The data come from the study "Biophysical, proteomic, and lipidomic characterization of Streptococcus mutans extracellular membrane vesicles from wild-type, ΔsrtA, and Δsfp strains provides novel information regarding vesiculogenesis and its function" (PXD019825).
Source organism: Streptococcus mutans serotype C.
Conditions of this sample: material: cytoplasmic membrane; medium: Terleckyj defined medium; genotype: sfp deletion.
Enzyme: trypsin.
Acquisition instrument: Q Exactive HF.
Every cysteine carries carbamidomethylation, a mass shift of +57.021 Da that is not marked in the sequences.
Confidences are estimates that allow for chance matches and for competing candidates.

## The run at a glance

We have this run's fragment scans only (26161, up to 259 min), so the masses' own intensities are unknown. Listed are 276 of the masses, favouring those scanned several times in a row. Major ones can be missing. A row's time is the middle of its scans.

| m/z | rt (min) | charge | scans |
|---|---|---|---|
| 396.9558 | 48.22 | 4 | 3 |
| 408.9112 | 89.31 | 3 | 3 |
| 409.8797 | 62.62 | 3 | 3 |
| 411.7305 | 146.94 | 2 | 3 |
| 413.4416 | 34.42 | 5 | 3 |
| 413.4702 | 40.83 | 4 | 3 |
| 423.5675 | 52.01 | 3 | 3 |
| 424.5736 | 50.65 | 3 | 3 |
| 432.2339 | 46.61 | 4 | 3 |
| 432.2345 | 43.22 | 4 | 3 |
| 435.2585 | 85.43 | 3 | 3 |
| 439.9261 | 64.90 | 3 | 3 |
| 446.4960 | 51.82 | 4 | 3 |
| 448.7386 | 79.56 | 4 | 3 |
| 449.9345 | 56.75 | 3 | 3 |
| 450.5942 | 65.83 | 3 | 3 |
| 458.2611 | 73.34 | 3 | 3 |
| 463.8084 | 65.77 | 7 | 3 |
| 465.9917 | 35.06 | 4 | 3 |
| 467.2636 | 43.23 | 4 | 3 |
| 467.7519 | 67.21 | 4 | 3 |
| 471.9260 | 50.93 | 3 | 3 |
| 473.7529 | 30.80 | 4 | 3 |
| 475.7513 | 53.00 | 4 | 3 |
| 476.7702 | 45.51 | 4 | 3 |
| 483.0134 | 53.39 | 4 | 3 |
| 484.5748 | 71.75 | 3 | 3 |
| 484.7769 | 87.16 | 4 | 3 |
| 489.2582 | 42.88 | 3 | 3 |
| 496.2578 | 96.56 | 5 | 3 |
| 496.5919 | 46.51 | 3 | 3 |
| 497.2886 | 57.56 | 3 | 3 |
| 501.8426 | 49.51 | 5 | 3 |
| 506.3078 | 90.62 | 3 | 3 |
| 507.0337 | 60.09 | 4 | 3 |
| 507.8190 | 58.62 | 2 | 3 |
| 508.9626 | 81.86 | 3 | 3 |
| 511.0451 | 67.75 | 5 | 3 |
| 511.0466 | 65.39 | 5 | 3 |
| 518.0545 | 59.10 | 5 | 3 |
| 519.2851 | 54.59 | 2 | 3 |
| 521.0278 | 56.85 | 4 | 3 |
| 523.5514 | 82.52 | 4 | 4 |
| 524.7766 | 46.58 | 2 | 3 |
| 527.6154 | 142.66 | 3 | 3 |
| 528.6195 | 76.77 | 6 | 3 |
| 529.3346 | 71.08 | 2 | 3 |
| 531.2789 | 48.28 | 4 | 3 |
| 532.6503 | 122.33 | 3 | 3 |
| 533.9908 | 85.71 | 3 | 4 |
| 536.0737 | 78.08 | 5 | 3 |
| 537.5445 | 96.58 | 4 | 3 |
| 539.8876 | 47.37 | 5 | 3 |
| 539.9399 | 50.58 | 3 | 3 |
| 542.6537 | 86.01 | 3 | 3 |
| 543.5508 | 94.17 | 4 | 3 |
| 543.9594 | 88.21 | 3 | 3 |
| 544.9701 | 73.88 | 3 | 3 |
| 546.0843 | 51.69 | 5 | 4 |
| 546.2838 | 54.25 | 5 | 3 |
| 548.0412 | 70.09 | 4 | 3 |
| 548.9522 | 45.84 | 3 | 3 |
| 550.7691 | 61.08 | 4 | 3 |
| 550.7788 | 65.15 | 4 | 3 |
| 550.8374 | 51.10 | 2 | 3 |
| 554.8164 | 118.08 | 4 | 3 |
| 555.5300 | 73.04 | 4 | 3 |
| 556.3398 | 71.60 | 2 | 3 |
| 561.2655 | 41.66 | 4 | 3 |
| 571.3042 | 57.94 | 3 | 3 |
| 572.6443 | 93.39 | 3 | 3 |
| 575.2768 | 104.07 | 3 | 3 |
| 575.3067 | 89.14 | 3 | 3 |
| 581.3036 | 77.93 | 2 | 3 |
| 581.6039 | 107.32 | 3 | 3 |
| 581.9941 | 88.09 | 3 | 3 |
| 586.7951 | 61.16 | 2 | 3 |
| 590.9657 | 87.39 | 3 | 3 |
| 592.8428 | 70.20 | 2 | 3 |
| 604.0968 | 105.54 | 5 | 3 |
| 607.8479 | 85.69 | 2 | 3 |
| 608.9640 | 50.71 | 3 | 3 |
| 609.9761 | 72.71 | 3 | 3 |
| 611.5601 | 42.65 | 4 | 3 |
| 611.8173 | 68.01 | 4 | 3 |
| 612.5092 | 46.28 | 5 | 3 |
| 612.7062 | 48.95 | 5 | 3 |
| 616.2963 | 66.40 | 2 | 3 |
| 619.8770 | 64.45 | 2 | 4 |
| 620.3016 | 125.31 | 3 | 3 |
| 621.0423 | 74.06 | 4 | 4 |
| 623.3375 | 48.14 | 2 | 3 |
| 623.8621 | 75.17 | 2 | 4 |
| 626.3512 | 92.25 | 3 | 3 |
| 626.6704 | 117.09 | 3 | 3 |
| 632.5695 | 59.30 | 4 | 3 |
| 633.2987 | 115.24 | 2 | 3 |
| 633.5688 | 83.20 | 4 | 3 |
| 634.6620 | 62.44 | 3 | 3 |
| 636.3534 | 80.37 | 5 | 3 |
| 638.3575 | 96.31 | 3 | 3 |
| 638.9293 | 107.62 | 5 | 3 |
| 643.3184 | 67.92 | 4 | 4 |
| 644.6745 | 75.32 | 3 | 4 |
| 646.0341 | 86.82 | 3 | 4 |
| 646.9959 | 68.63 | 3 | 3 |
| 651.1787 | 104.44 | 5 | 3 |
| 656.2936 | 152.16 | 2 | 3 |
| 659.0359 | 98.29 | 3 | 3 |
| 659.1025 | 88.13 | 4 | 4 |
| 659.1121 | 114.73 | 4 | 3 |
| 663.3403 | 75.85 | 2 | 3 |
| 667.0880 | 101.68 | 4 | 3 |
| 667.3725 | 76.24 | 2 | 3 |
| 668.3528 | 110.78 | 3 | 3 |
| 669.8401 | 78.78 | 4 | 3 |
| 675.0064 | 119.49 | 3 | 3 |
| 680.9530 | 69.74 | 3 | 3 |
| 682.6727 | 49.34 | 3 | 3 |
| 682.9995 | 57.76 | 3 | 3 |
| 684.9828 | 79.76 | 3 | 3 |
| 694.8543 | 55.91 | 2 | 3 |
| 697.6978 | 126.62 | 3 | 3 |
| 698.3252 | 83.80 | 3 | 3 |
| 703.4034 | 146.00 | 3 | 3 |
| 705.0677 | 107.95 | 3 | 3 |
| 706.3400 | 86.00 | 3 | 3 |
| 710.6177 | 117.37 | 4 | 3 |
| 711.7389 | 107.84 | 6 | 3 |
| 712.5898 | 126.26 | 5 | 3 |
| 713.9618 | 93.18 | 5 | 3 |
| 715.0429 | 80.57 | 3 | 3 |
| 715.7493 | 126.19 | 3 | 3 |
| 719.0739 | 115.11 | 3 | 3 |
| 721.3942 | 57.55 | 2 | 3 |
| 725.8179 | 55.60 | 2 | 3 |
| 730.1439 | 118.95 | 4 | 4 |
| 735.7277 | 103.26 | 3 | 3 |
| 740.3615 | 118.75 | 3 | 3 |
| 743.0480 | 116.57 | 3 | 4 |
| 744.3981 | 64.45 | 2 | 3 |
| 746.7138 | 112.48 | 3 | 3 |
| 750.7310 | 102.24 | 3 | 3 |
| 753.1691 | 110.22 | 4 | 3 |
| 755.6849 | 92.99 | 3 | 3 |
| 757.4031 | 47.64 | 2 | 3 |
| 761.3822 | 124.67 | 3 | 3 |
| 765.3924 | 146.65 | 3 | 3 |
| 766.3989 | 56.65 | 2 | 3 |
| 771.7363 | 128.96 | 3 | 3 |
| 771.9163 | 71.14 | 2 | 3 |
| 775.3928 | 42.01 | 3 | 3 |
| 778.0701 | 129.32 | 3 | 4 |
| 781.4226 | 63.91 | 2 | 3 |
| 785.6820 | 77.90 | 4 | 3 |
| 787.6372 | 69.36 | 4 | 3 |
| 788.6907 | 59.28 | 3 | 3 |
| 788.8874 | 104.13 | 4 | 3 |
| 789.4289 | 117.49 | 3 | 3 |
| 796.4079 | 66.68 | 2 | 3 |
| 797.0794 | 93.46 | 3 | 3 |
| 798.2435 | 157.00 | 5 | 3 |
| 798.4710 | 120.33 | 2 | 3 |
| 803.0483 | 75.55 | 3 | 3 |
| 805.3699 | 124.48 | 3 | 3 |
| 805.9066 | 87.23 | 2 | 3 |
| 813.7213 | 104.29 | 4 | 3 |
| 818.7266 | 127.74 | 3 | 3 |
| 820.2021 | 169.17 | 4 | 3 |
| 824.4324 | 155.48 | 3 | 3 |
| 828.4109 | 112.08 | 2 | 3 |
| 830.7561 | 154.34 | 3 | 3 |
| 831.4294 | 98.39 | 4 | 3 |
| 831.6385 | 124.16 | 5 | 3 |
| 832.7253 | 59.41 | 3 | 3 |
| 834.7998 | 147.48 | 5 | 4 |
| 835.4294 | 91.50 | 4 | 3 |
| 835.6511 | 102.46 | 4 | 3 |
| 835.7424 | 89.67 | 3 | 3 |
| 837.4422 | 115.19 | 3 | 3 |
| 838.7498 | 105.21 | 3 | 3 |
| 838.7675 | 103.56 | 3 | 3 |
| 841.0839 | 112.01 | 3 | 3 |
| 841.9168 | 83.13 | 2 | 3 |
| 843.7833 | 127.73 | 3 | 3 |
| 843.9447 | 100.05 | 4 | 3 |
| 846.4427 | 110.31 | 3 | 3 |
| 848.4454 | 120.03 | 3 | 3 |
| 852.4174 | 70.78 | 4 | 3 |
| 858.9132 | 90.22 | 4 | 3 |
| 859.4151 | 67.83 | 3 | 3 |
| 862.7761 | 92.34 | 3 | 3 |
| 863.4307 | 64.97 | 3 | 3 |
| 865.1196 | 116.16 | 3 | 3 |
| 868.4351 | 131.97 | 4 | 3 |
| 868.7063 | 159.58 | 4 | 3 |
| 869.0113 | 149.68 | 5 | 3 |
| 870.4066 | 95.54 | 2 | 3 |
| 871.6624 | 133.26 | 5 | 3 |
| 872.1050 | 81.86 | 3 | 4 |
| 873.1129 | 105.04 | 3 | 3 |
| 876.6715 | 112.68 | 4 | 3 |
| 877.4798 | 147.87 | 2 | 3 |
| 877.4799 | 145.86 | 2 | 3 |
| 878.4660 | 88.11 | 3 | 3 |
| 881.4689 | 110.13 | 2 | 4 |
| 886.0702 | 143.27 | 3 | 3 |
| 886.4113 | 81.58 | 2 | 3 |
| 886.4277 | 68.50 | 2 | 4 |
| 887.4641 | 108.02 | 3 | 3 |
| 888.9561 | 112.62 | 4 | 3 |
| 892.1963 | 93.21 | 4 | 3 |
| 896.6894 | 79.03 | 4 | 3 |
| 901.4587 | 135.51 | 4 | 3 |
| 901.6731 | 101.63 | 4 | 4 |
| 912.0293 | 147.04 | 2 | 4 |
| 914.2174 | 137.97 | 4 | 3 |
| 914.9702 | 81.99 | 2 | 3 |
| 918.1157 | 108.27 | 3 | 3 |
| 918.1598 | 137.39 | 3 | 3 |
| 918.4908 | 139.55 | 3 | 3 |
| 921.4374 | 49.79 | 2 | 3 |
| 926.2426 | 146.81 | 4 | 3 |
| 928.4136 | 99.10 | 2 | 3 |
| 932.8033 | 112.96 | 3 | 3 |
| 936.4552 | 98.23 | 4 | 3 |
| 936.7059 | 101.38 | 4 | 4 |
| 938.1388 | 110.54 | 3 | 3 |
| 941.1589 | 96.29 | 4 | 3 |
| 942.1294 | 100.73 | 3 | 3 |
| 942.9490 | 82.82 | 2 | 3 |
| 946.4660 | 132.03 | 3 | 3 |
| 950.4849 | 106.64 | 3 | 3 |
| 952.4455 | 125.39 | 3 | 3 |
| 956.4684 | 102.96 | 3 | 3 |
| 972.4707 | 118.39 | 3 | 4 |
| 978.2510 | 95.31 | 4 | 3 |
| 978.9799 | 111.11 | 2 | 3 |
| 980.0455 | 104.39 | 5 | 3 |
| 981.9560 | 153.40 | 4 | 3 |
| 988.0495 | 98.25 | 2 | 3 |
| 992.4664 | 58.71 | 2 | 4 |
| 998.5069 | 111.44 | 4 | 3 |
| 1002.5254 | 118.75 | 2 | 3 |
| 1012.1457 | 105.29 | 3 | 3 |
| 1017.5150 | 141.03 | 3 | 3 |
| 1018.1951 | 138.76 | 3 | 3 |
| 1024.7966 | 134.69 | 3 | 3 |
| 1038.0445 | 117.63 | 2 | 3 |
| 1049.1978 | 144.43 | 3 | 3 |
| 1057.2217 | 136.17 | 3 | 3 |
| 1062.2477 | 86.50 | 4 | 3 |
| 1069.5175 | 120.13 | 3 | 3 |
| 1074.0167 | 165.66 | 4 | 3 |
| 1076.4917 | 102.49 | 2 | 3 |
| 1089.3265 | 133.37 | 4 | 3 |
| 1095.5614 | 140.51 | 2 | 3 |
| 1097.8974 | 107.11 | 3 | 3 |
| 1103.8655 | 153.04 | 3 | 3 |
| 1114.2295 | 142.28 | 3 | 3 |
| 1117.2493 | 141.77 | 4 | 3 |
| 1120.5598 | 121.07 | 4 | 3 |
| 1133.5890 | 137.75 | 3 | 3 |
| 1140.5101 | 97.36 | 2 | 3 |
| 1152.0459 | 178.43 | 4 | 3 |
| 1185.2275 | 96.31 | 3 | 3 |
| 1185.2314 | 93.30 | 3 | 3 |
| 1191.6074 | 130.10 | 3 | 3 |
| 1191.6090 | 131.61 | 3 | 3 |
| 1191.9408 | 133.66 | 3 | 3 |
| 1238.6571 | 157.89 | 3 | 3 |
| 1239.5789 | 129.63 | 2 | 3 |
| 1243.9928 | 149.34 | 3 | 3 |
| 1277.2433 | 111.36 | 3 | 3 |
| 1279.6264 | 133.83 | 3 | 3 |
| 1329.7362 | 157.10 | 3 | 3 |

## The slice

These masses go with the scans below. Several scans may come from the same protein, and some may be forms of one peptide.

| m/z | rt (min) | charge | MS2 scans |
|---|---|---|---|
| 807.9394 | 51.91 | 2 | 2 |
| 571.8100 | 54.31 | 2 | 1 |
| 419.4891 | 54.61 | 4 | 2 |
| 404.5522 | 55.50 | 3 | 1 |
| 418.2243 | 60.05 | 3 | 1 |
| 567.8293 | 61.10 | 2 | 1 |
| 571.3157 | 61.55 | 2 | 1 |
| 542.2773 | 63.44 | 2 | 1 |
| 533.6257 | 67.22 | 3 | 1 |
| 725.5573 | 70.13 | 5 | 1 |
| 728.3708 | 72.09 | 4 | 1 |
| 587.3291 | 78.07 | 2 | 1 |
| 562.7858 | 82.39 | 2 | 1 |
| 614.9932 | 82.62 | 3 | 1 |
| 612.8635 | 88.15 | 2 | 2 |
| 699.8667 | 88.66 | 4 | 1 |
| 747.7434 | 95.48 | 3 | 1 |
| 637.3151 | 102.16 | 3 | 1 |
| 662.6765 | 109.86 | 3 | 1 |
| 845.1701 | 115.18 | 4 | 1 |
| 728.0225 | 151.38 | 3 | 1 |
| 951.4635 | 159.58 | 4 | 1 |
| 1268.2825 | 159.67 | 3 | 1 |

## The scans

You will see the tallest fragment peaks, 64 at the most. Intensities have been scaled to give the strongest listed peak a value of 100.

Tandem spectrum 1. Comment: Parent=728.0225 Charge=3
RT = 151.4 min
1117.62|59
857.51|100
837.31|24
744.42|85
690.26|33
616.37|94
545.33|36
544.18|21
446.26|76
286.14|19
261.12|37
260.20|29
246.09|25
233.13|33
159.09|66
Leading candidate: MNWEEFLDPYIQAVGELK
Confidence: confident, 99%
Protein: GTP pyrophosphokinase family protein (IGS65_003010, A0AAX1K4L0)
What each peak is:
857.51 → y8
616.37 → y6
744.42 → y7
446.26 → y4
159.09 → Imm-W
1117.62 → y10
261.12 → internal PY
545.33 → y5
233.13 → internal PY-CO
690.26 → b5
260.20 → y2
246.09 → b2
837.31 → b6
544.18 → b4-NH3
286.14 → internal VGE

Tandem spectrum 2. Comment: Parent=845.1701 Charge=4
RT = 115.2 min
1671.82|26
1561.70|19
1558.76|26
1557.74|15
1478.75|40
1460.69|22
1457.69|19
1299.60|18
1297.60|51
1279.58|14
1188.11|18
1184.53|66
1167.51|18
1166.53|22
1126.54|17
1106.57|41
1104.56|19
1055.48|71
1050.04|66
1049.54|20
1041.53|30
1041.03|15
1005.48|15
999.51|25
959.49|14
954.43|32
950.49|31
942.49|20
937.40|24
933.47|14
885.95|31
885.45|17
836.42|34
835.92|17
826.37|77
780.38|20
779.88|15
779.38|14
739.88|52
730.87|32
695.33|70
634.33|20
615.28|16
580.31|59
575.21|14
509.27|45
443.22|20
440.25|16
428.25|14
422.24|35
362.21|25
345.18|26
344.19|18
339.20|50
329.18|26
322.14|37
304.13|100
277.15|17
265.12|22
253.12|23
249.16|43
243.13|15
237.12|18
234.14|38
Leading candidate: KAQDGKDVYTTLSAPIQTYLETQMDAFQSK
Confidence: confident, 99%
Protein: Penicillin-binding protein PBP2X (pbp2x, A0AAX1K0V7)
What each peak is:
826.37 → y7
1055.48 → y9
695.33 → y6
1184.53 → y10
580.31 → y5
739.88 → b14(2+)
1297.60 → y11
339.20 → internal PIQ
509.27 → y4
249.16 → internal YL-CO
1478.75 → b14
234.14 → y2
836.42 → b16-NH3(2+)
954.43 → y8
730.87 → b14-H2O(2+)
950.49 → b18-H2O(2+)
1041.53 → b19(2+)+i
1558.76 → b15-NH3
345.18 → y3-NH3
362.21 → y3
937.40 → y8-NH3
1460.69 → y12
1166.53 → y10-H2O
265.12 → internal YT
780.38 → b15-NH3(2+)+i
443.22 → b4
1561.70 → y13
237.12 → internal YT-CO
1167.51 → y10-NH3
344.19 → y3-H2O
277.15 → internal YL
835.92 → b16-H2O(2+)
440.25 → internal PIQT
243.13 → internal LE
1041.03 → b19(2+)
779.88 → b15-NH3(2+)
1005.48 → b9
959.49 → b18(2+)
1279.58 → y11-H2O
933.47 → b25(3+)

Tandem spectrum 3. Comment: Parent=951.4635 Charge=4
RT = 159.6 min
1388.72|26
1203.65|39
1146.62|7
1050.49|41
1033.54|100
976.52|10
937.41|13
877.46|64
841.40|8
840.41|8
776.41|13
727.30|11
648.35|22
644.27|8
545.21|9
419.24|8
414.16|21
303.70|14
Leading candidate: FGMGSEASGLLPSDNMVTIAMSAFGQGIGVTQTQMLR
Confidence: fairly confident, 90%
Protein: Penicillin-binding protein PBP2X (pbp2x, A0AAX1K0V7)
What each peak is:
1033.54 → y9
877.46 → y7
1050.49 → b11
1203.65 → y11
1388.72 → y13
648.35 → y5
414.16 → internal PSDN
937.41 → b10
776.41 → y6
976.52 → y8
545.21 → internal PSDNM
644.27 → internal PSDNMV
419.24 → y3
1146.62 → y10

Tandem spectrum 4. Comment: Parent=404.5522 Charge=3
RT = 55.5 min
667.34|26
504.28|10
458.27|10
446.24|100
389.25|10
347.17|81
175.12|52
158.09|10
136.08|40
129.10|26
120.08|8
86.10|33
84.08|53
Leading candidate: KFLDYVVGDR
Confidence: confident, 99%
Protein: Penicillin-binding protein PBP2X (pbp2x, A0AAX1K0V7)
What each peak is:
446.24 → y4
347.17 → y3
84.08 → Imm-K-NH3
175.12 → y1
136.08 → Imm-Y
86.10 → Imm-L/I
667.34 → b5
504.28 → b4
158.09 → y1-NH3
389.25 → b3
120.08 → Imm-F

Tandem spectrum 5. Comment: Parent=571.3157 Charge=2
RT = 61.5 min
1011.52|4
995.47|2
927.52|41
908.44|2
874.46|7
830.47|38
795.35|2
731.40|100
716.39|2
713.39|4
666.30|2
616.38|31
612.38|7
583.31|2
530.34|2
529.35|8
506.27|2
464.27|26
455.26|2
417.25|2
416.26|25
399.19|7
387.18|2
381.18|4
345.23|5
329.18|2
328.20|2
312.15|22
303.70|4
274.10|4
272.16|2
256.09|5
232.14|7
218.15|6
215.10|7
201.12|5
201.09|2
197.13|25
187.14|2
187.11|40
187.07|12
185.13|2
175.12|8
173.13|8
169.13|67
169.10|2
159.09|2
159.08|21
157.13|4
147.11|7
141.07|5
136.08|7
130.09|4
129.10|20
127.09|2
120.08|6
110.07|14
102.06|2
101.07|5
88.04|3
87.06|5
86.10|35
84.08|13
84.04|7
Leading candidate: DVPVDSIAIGR
Confidence: confident, 99%
Protein: Bifunctional protein GlmU (glmU, Q8DSX2)
What each peak is:
731.40 → y7
169.13 → internal VP-CO
927.52 → y9
187.11 → a2
830.47 → y8
86.10 → Imm-L/I
616.38 → y6
464.27 → y9(2+)
416.26 → y4
197.13 → internal VP
312.15 → b3
529.35 → y5
173.13 → internal SI-CO
175.12 → y1
232.14 → y2
215.10 → b2
399.19 → internal PVDS
201.12 → internal SI
345.23 → y3
157.13 → internal IA-CO
713.39 → y7-H2O
88.04 → a1
455.26 → y9-H2O(2+)
185.13 → internal IA
328.20 → y3-NH3
272.16 → internal SIA
583.31 → internal PVDSIA
Likely interfering peptide: DASLAELHSAADIAQAK (3+, m/z 570.96): y1 147.11, b2 187.07, y2 218.15, b3 274.10, y7 716.39, y9 874.46, y10 1011.52

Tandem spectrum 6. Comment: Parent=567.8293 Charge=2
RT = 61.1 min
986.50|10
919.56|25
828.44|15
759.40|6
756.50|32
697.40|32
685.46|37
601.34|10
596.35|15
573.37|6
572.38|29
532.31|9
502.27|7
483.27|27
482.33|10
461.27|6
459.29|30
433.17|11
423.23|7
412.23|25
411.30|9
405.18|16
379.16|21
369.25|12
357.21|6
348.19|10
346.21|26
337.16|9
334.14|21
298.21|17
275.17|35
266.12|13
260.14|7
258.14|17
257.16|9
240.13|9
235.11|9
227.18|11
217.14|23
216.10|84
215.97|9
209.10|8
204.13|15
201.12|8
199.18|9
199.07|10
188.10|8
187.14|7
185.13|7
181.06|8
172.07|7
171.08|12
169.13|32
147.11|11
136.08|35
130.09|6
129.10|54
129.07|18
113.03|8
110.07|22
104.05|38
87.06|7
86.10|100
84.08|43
Leading candidate: TNYAIILAAGK
Confidence: confident, 99%
Protein: Bifunctional protein GlmU (glmU, Q8DSX2)
What each peak is:
86.10 → Imm-L/I
216.10 → b2
129.10 → y1-H2O
84.08 → Imm-K-NH3
685.46 → y7
275.17 → y3
136.08 → Imm-Y
756.50 → y8
459.29 → y5
572.38 → y6
346.21 → y4
919.56 → y9
379.16 → b3
129.07 → internal AG
298.21 → internal AII
258.14 → y3-NH3
204.13 → y2
369.25 → internal ILAA
227.18 → internal II
433.17 → b4-NH3
147.11 → y1
348.19 → internal YAI
199.07 → b2-NH3
235.11 → internal YA
257.16 → y3-H2O
411.30 → internal AIIL
199.18 → internal II-CO
188.10 → a2
185.13 → internal AI
87.06 → Imm-N
461.27 → internal YAII
130.09 → y1-NH3

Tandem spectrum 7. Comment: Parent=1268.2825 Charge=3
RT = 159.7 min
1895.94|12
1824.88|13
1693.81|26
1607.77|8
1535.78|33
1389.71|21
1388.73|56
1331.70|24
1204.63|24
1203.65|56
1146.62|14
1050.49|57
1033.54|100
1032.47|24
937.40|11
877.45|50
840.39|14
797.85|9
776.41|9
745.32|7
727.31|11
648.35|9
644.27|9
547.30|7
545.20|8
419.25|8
The same neutral mass as scan 3, in a different charge state and at about the same time. The peaks in common include scan 3's y3, y5, y6, y7, y9, y10, y11 and y13.
Leading candidate: FGMGSEASGLLPSDNMVTIAMSAFGQGIGVTQTQMLR
Confidence: fairly confident, 90%
Protein: Penicillin-binding protein PBP2X (pbp2x, A0AAX1K0V7)
What each peak is:
1033.54 → y9
1050.49 → b11
1388.73 → y13
1203.65 → y11
877.45 → y7
1535.78 → y14
1032.47 → b11-H2O
1331.70 → y12
1146.62 → y10
1824.88 → y17
1895.94 → y18
937.40 → b10
648.35 → y5
776.41 → y6
644.27 → internal PSDNMV
545.20 → internal PSDNM
419.25 → y3
547.30 → y4

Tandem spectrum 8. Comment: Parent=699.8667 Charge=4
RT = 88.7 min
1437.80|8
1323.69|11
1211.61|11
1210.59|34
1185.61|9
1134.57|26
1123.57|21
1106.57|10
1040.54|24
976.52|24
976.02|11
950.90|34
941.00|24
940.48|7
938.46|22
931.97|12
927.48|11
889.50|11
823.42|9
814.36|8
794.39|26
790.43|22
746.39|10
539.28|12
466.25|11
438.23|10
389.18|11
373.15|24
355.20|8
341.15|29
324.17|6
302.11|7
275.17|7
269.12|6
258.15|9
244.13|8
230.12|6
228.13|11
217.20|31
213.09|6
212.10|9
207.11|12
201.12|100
Leading candidate: SLVGATGMEASLDKILSGKDGQVTYQK
Confidence: fairly confident, 90%
Protein: Penicillin-binding protein PBP2X (pbp2x, A0AAX1K0V7)
What each peak is:
201.12 → b2
1210.59 → y11
1134.57 → y21(2+)
1040.54 → y19(2+)
976.52 → y18(2+)+i
938.46 → y8
1123.57 → y10
539.28 → y4
228.13 → internal QV
976.02 → y18(2+)
1323.69 → y12
1211.61 → y23-H2O(2+)
438.23 → y3
1106.57 → y10-NH3
258.15 → y2-NH3
823.42 → y7
244.13 → internal DK
275.17 → y2

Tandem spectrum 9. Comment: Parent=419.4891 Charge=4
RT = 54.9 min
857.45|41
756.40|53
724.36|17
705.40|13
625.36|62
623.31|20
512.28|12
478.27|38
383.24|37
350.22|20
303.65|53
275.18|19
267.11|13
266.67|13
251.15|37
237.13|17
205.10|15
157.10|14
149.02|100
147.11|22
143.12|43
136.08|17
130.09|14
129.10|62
Leading candidate: VLHQVAGLTMLEHVK
Confidence: confident, 99%
Protein: Bifunctional protein GlmU (glmU, Q8DSX2)
What each peak is:
129.10 → y1-H2O
625.36 → y5
756.40 → y6
857.45 → y7
478.27 → b4
383.24 → y3
251.15 → internal LH
147.11 → y1
350.22 → b3
237.13 → internal HV
130.09 → y1-NH3
267.11 → internal EH
705.40 → b7
512.28 → y4

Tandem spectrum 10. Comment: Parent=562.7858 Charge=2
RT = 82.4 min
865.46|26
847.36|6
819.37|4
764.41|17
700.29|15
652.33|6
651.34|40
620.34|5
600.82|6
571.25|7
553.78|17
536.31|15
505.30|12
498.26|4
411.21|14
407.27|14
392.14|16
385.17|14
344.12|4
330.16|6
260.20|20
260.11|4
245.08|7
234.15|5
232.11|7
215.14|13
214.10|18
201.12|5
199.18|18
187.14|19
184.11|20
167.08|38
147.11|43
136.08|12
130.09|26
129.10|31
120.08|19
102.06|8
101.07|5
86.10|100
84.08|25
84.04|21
Leading candidate: QMTLDEFLK
Confidence: confident, 99%
Protein: Carbamoyl phosphate synthase small chain (carA, Q8DUP4)
What each peak is:
86.10 → Imm-L/I
147.11 → y1
651.34 → y5
129.10 → y1-H2O
865.46 → y7
130.09 → y1-NH3
84.08 → Imm-K-NH3
84.04 → Imm-E-H2O
260.20 → y2
120.08 → Imm-F
187.14 → internal TL-CO
764.41 → y6
553.78 → precursor-H2O(2+)
392.14 → internal DEF
700.29 → b6-H2O
536.31 → y4
407.27 → y3
215.14 → internal TL
102.06 → Imm-E
571.25 → b5-H2O
245.08 → internal DE
232.11 → a2
847.36 → b7-H2O
330.16 → internal TLD
101.07 → a1
344.12 → b3-NH3
260.11 → b2

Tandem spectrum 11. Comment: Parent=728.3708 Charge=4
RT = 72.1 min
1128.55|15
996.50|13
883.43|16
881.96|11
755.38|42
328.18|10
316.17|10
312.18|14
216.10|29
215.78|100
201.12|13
Leading candidate: VVVDLEEAQTERPTISM(ox)IQSQVEHR
Confidence: tentative, 60%
Alternative assignments: other - tentative, 40%
Protein: ATP-cone domain-containing protein (IGS65_003270, A0AAX1K463), if the peptide is right
What each peak is:
755.38 → y6
883.43 → y7
1128.55 → y19(2+)
312.18 → y2

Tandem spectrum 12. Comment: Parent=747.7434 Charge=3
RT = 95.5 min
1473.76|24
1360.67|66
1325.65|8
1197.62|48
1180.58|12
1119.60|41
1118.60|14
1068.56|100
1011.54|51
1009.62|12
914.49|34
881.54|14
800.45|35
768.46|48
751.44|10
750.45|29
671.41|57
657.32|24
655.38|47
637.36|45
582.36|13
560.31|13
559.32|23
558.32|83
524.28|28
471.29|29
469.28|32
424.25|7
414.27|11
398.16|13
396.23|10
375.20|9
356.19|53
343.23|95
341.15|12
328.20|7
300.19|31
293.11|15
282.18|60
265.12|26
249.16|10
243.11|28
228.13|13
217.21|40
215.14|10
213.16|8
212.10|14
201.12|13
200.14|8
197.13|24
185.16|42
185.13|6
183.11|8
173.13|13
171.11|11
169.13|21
Leading candidate: ISVLGGQIIYEGPNELSGAPVK
Confidence: confident, 99%
Protein: UDP-N-acetylglucosamine 1-carboxyvinyltransferase 2 (murA2, Q8DT24)
What each peak is:
1068.56 → y11
343.23 → y3
558.32 → y6
1360.67 → y13
282.18 → b3-H2O
671.41 → y7
356.19 → internal LGGQ
1011.54 → y10
768.46 → b8
1197.62 → y12
655.38 → b7
637.36 → b7-H2O
185.16 → internal VL-CO
800.45 → y8
914.49 → y9
300.19 → b3
471.29 → y5
750.45 → b8-H2O
243.11 → internal GGQ
265.12 → internal YE-CO
197.13 → internal PV
1473.76 → y14
169.13 → internal PV-CO
293.11 → internal YE
881.54 → b9
212.10 → internal PN
201.12 → b2
228.13 → internal LGG
173.13 → a2
1180.58 → y12-NH3
341.15 → internal PNE
414.27 → y4
171.11 → internal LG
751.44 → b8-NH3
183.11 → b2-H2O
213.16 → internal VL

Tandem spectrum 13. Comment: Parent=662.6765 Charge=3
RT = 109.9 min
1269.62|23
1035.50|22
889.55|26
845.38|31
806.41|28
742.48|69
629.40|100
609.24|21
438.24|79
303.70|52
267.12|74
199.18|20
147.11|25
Leading candidate: MYPNGTFASQFIGLAQIK
Confidence: tentative, 60%
Alternative assignments: other - tentative, 40%
Protein: Penicillin-binding protein PBP2X (pbp2x, A0AAX1K0V7), if the peptide is right
What each peak is:
629.40 → y6
267.12 → a2
742.48 → y7
889.55 → y8
147.11 → y1

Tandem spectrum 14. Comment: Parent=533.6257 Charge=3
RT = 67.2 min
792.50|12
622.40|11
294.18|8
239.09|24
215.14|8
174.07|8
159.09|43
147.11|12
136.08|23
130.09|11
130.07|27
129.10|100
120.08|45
Leading candidate: KFEDWTGIKVTFK
Confidence: fairly confident, 90%
Protein: Penicillin-binding protein PBP2X (pbp2x, A0AAX1K0V7)
What each peak is:
129.10 → y1-H2O
120.08 → Imm-F
159.09 → Imm-W
147.11 → y1
792.50 → y7
130.09 → y1-NH3
622.40 → y5
294.18 → y2

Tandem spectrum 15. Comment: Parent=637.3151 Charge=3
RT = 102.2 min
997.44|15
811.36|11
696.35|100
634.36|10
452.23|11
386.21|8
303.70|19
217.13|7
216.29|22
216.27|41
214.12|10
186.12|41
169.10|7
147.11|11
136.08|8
Leading candidate: NVATILTAEADDPFGYGR
Confidence: fairly confident, 90%
Protein: Bifunctional protein GlmU (glmU, Q8DSX2)
What each peak is:
696.35 → y6
186.12 → a2
997.44 → y9
452.23 → y4
811.36 → y7
214.12 → b2
386.21 → b4
136.08 → Imm-Y

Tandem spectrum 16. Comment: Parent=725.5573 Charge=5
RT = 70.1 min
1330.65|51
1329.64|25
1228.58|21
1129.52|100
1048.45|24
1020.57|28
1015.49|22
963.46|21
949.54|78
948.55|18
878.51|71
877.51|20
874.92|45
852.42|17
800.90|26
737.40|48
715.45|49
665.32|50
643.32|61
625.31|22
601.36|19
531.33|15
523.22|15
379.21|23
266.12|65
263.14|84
Leading candidate: AGHLTYIGNAEVGHDVNFGAGTITVNYDGQNKYK
Confidence: fairly confident, 90%
Protein: Bifunctional protein GlmU (glmU, Q8DSX2)
What each peak is:
1129.52 → y9
266.12 → b3
643.32 → b6
665.32 → y11(2+)
737.40 → y6
874.92 → b17(2+)
800.90 → y14(2+)
1329.64 → y11
379.21 → b4
625.31 → b6-H2O
1015.49 → y8
1228.58 → y10
852.42 → y7

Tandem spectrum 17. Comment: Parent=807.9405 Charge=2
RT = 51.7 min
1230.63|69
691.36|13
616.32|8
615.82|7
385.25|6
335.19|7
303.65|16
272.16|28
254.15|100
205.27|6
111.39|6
Leading candidate: ATVLPTNNIEQVSTK
Confidence: fairly confident, 90%
Protein: Carbamoyl phosphate synthase small chain (carA, Q8DUP4)
What each peak is:
254.15 → b3-H2O
1230.63 → y11
272.16 → b3
691.36 → y6
615.82 → y11(2+)
335.19 → y3
385.25 → b4

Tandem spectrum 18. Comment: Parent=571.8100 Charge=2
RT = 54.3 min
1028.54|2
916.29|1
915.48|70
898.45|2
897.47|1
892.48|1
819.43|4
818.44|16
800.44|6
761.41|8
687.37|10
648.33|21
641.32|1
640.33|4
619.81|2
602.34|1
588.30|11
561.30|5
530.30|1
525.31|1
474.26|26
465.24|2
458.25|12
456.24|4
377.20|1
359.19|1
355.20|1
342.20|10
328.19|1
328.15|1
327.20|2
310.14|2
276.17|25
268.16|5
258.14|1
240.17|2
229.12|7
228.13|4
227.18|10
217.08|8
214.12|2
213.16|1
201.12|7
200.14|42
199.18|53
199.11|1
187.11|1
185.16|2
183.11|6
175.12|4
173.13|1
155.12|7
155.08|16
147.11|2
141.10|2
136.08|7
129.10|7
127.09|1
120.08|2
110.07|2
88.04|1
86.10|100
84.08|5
Leading candidate: NIPGISGIDTR
Confidence: confident, 99%
Protein: Carbamoyl phosphate synthase small chain (carA, Q8DUP4)
What each peak is:
86.10 → Imm-L/I
915.48 → y9
200.14 → a2
276.17 → y2
648.33 → y6
155.08 → internal PG
818.44 → y8
458.25 → y9(2+)
217.08 → internal DT
761.41 → y7
229.12 → internal ID
201.12 → internal IS
183.11 → internal IS-H2O
561.30 → y5
268.16 → internal IPG
175.12 → y1
228.13 → b2
898.45 → y9-NH3
127.09 → internal PG-CO
897.47 → y9-H2O
355.20 → internal PGIS
258.14 → internal GIS
173.13 → internal IS-CO
88.04 → Imm-D

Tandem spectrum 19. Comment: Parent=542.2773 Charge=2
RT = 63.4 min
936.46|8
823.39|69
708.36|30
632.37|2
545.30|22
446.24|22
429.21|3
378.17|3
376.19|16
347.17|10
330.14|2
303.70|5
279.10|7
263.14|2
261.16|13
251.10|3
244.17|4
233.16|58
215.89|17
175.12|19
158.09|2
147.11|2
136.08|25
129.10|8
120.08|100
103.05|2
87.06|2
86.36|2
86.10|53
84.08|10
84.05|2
Against scan 4, the neutral mass is about 128.09 Da lighter. Recurring here: that scan's y1, y3 and y4. Moved by the same mass: that scan's b3 to 261.16 (b2 here), b4 to 376.19 (b3 here).
Leading candidate: FLDYVVGDR
Confidence: confident, 99%
Protein: Penicillin-binding protein PBP2X (pbp2x, A0AAX1K0V7)
What each peak is:
120.08 → Imm-F
823.39 → y7
233.16 → a2
86.10 → Imm-L/I
708.36 → y6
136.08 → Imm-Y
545.30 → y5
446.24 → y4
175.12 → y1
376.19 → b3
261.16 → b2
347.17 → y3
936.46 → y8
279.10 → internal DY
378.17 → internal DYV
251.10 → internal DY-CO
429.21 → y4-NH3
158.09 → y1-NH3
263.14 → internal YV
330.14 → y3-NH3

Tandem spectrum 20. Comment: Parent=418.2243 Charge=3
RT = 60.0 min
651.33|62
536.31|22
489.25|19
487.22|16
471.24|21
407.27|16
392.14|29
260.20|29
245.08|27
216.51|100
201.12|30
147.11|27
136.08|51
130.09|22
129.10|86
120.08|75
Compared with scan 10, this peptide measures about 128.09 Da heavier. Shared peaks include scan 10's y1, y2, y3, y4 and y5.
Leading candidate: KQMTLDEFLK
Confidence: confident, 99%
Protein: Carbamoyl phosphate synthase small chain (carA, Q8DUP4)
What each peak is:
129.10 → y1-H2O
120.08 → Imm-F
651.33 → y5
260.20 → y2
392.14 → internal DEF
147.11 → y1
245.08 → internal DE
130.09 → y1-NH3
536.31 → y4
471.24 → b4-H2O
489.25 → b4
407.27 → y3

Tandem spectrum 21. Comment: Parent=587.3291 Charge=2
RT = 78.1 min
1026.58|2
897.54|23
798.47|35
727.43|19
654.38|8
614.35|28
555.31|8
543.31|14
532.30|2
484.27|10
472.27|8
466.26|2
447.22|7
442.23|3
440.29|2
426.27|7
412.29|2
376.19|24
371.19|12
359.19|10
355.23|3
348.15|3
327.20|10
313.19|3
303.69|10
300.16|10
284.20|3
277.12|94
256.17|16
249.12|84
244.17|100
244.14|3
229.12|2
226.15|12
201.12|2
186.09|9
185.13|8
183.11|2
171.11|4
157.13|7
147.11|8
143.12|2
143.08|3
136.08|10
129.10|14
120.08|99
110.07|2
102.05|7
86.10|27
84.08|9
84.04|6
Leading candidate: FEVAIAALDPK
Confidence: confident, 99%
Protein: Argininosuccinate synthase (argG, Q8CWZ0)
What each peak is:
244.17 → y2
120.08 → Imm-F
277.12 → b2
249.12 → a2
798.47 → y8
614.35 → y6
86.10 → Imm-L/I
376.19 → b3
897.54 → y9
727.43 → y7
256.17 → internal AIA
129.10 → y1-H2O
543.31 → y5
226.15 → y2-H2O
371.19 → internal AALD
359.19 → y3
327.20 → internal AIAA
300.16 → internal EVA
84.08 → Imm-K-NH3
472.27 → y4
147.11 → y1
185.13 → internal AI
447.22 → b4
102.05 → Imm-E
157.13 → internal AI-CO
84.04 → Imm-E-H2O
171.11 → internal VA
355.23 → internal VAIA
284.20 → internal VAI
143.08 → internal AA
143.12 → internal VA-CO
201.12 → internal EV-CO
229.12 → internal EV
1026.58 → y10

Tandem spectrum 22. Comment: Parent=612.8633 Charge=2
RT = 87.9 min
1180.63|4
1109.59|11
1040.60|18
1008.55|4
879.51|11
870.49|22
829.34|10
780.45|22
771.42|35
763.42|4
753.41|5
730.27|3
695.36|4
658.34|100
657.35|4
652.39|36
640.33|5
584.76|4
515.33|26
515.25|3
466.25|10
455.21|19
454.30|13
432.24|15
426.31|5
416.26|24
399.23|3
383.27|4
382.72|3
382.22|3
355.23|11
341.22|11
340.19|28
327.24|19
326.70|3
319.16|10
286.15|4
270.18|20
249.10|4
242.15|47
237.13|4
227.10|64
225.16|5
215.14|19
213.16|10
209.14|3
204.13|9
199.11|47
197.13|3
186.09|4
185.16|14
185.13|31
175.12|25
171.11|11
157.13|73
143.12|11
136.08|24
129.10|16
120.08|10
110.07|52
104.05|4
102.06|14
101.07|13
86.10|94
Leading candidate: unidentified

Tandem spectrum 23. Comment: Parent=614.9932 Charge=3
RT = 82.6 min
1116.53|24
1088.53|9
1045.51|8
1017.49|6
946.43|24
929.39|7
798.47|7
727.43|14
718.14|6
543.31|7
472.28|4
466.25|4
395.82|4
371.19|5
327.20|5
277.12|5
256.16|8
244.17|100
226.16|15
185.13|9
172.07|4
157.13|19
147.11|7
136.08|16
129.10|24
Compared with scan 21, this peptide measures about 669.31 Da heavier. Shared peaks include scan 21's y1, y2, y4, y5, y7 and y8. Moved by the same mass: that scan's b2 to 946.43 (b8 here), b3 to 1045.51 (b9 here), b4 to 1116.53 (b10 here).
Leading candidate: GNDQVRFEVAIAALDPK
Confidence: confident, 99%
Protein: Argininosuccinate synthase (argG, Q8CWZ0)
What each peak is:
244.17 → y2
946.43 → b8
1116.53 → b10
129.10 → y1-H2O
157.13 → internal AI-CO
226.16 → y2-H2O
727.43 → y7
185.13 → internal AI
1045.51 → b9
256.16 → internal AIA
543.31 → y5
929.39 → b8-NH3
798.47 → y8
147.11 → y1
371.19 → internal AALD
277.12 → internal FE
327.20 → internal AIAA
172.07 → b2
472.28 → y4

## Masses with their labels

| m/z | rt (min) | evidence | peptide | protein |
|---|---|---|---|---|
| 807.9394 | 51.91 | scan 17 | ATVLPTNNIEQVSTK | carA |
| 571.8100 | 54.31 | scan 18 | NIPGISGIDTR | carA |
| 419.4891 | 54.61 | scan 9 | VLHQVAGLTMLEHVK | glmU |
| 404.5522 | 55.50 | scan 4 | KFLDYVVGDR | pbp2x |
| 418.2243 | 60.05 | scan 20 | KQMTLDEFLK | carA |
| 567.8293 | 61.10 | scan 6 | TNYAIILAAGK | glmU |
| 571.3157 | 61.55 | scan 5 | DVPVDSIAIGR | glmU |
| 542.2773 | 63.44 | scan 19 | FLDYVVGDR | pbp2x |
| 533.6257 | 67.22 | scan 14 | KFEDWTGIKVTFK | pbp2x |
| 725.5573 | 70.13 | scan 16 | AGHLTYIGNAEVGHDVNFGAGTITVNYDGQNKYK | glmU |
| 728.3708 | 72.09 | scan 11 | VVVDLEEAQTERPTISM(ox)IQSQVEHR (uncertain) | ATP-cone domain-containing protein (A0AAX1K463), if the peptide is right |
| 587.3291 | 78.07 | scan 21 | FEVAIAALDPK | argG |
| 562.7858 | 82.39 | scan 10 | QMTLDEFLK | carA |
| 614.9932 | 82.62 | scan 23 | GNDQVRFEVAIAALDPK | argG |
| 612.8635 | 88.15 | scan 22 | no label | - |
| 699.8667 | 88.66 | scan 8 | SLVGATGMEASLDKILSGKDGQVTYQK | pbp2x |
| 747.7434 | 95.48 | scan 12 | ISVLGGQIIYEGPNELSGAPVK | murA2 |
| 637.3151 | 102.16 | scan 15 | NVATILTAEADDPFGYGR | glmU |
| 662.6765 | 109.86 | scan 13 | MYPNGTFASQFIGLAQIK (uncertain) | pbp2x, if the peptide is right |
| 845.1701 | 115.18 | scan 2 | KAQDGKDVYTTLSAPIQTYLETQMDAFQSK | pbp2x |
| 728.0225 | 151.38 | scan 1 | MNWEEFLDPYIQAVGELK | GTP pyrophosphokinase family protein (A0AAX1K4L0) |
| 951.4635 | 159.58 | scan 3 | FGMGSEASGLLPSDNMVTIAMSAFGQGIGVTQTQMLR | pbp2x |
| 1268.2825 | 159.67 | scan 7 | FGMGSEASGLLPSDNMVTIAMSAFGQGIGVTQTQMLR | pbp2x |

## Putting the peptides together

- Scans 2, 3, 4, 7, 8, 14 and 19: 6 peptides of Penicillin-binding protein PBP2X (pbp2x, A0AAX1K0V7). These scans cover residues 7-16, 213-239, 255-284, 429-465 and 707-719 of its 749 residues. Scan 13 may belong here too.
- Scans 5, 6, 9, 15 and 16: 5 peptides of Bifunctional protein GlmU (glmU, Q8DSX2). These scans cover residues 2-12, 23-37, 123-140, 360-393 and 429-439 of its 459 residues.
- Scans 10, 17, 18 and 20: 4 peptides of Carbamoyl phosphate synthase small chain (carA, Q8DUP4). These scans cover residues 93-102, 105-115 and 147-161 of its 362 residues.
- Scans 21 and 23: 2 peptides of Argininosuccinate synthase (argG, Q8CWZ0). These scans cover residues 120-136 of its 396 residues.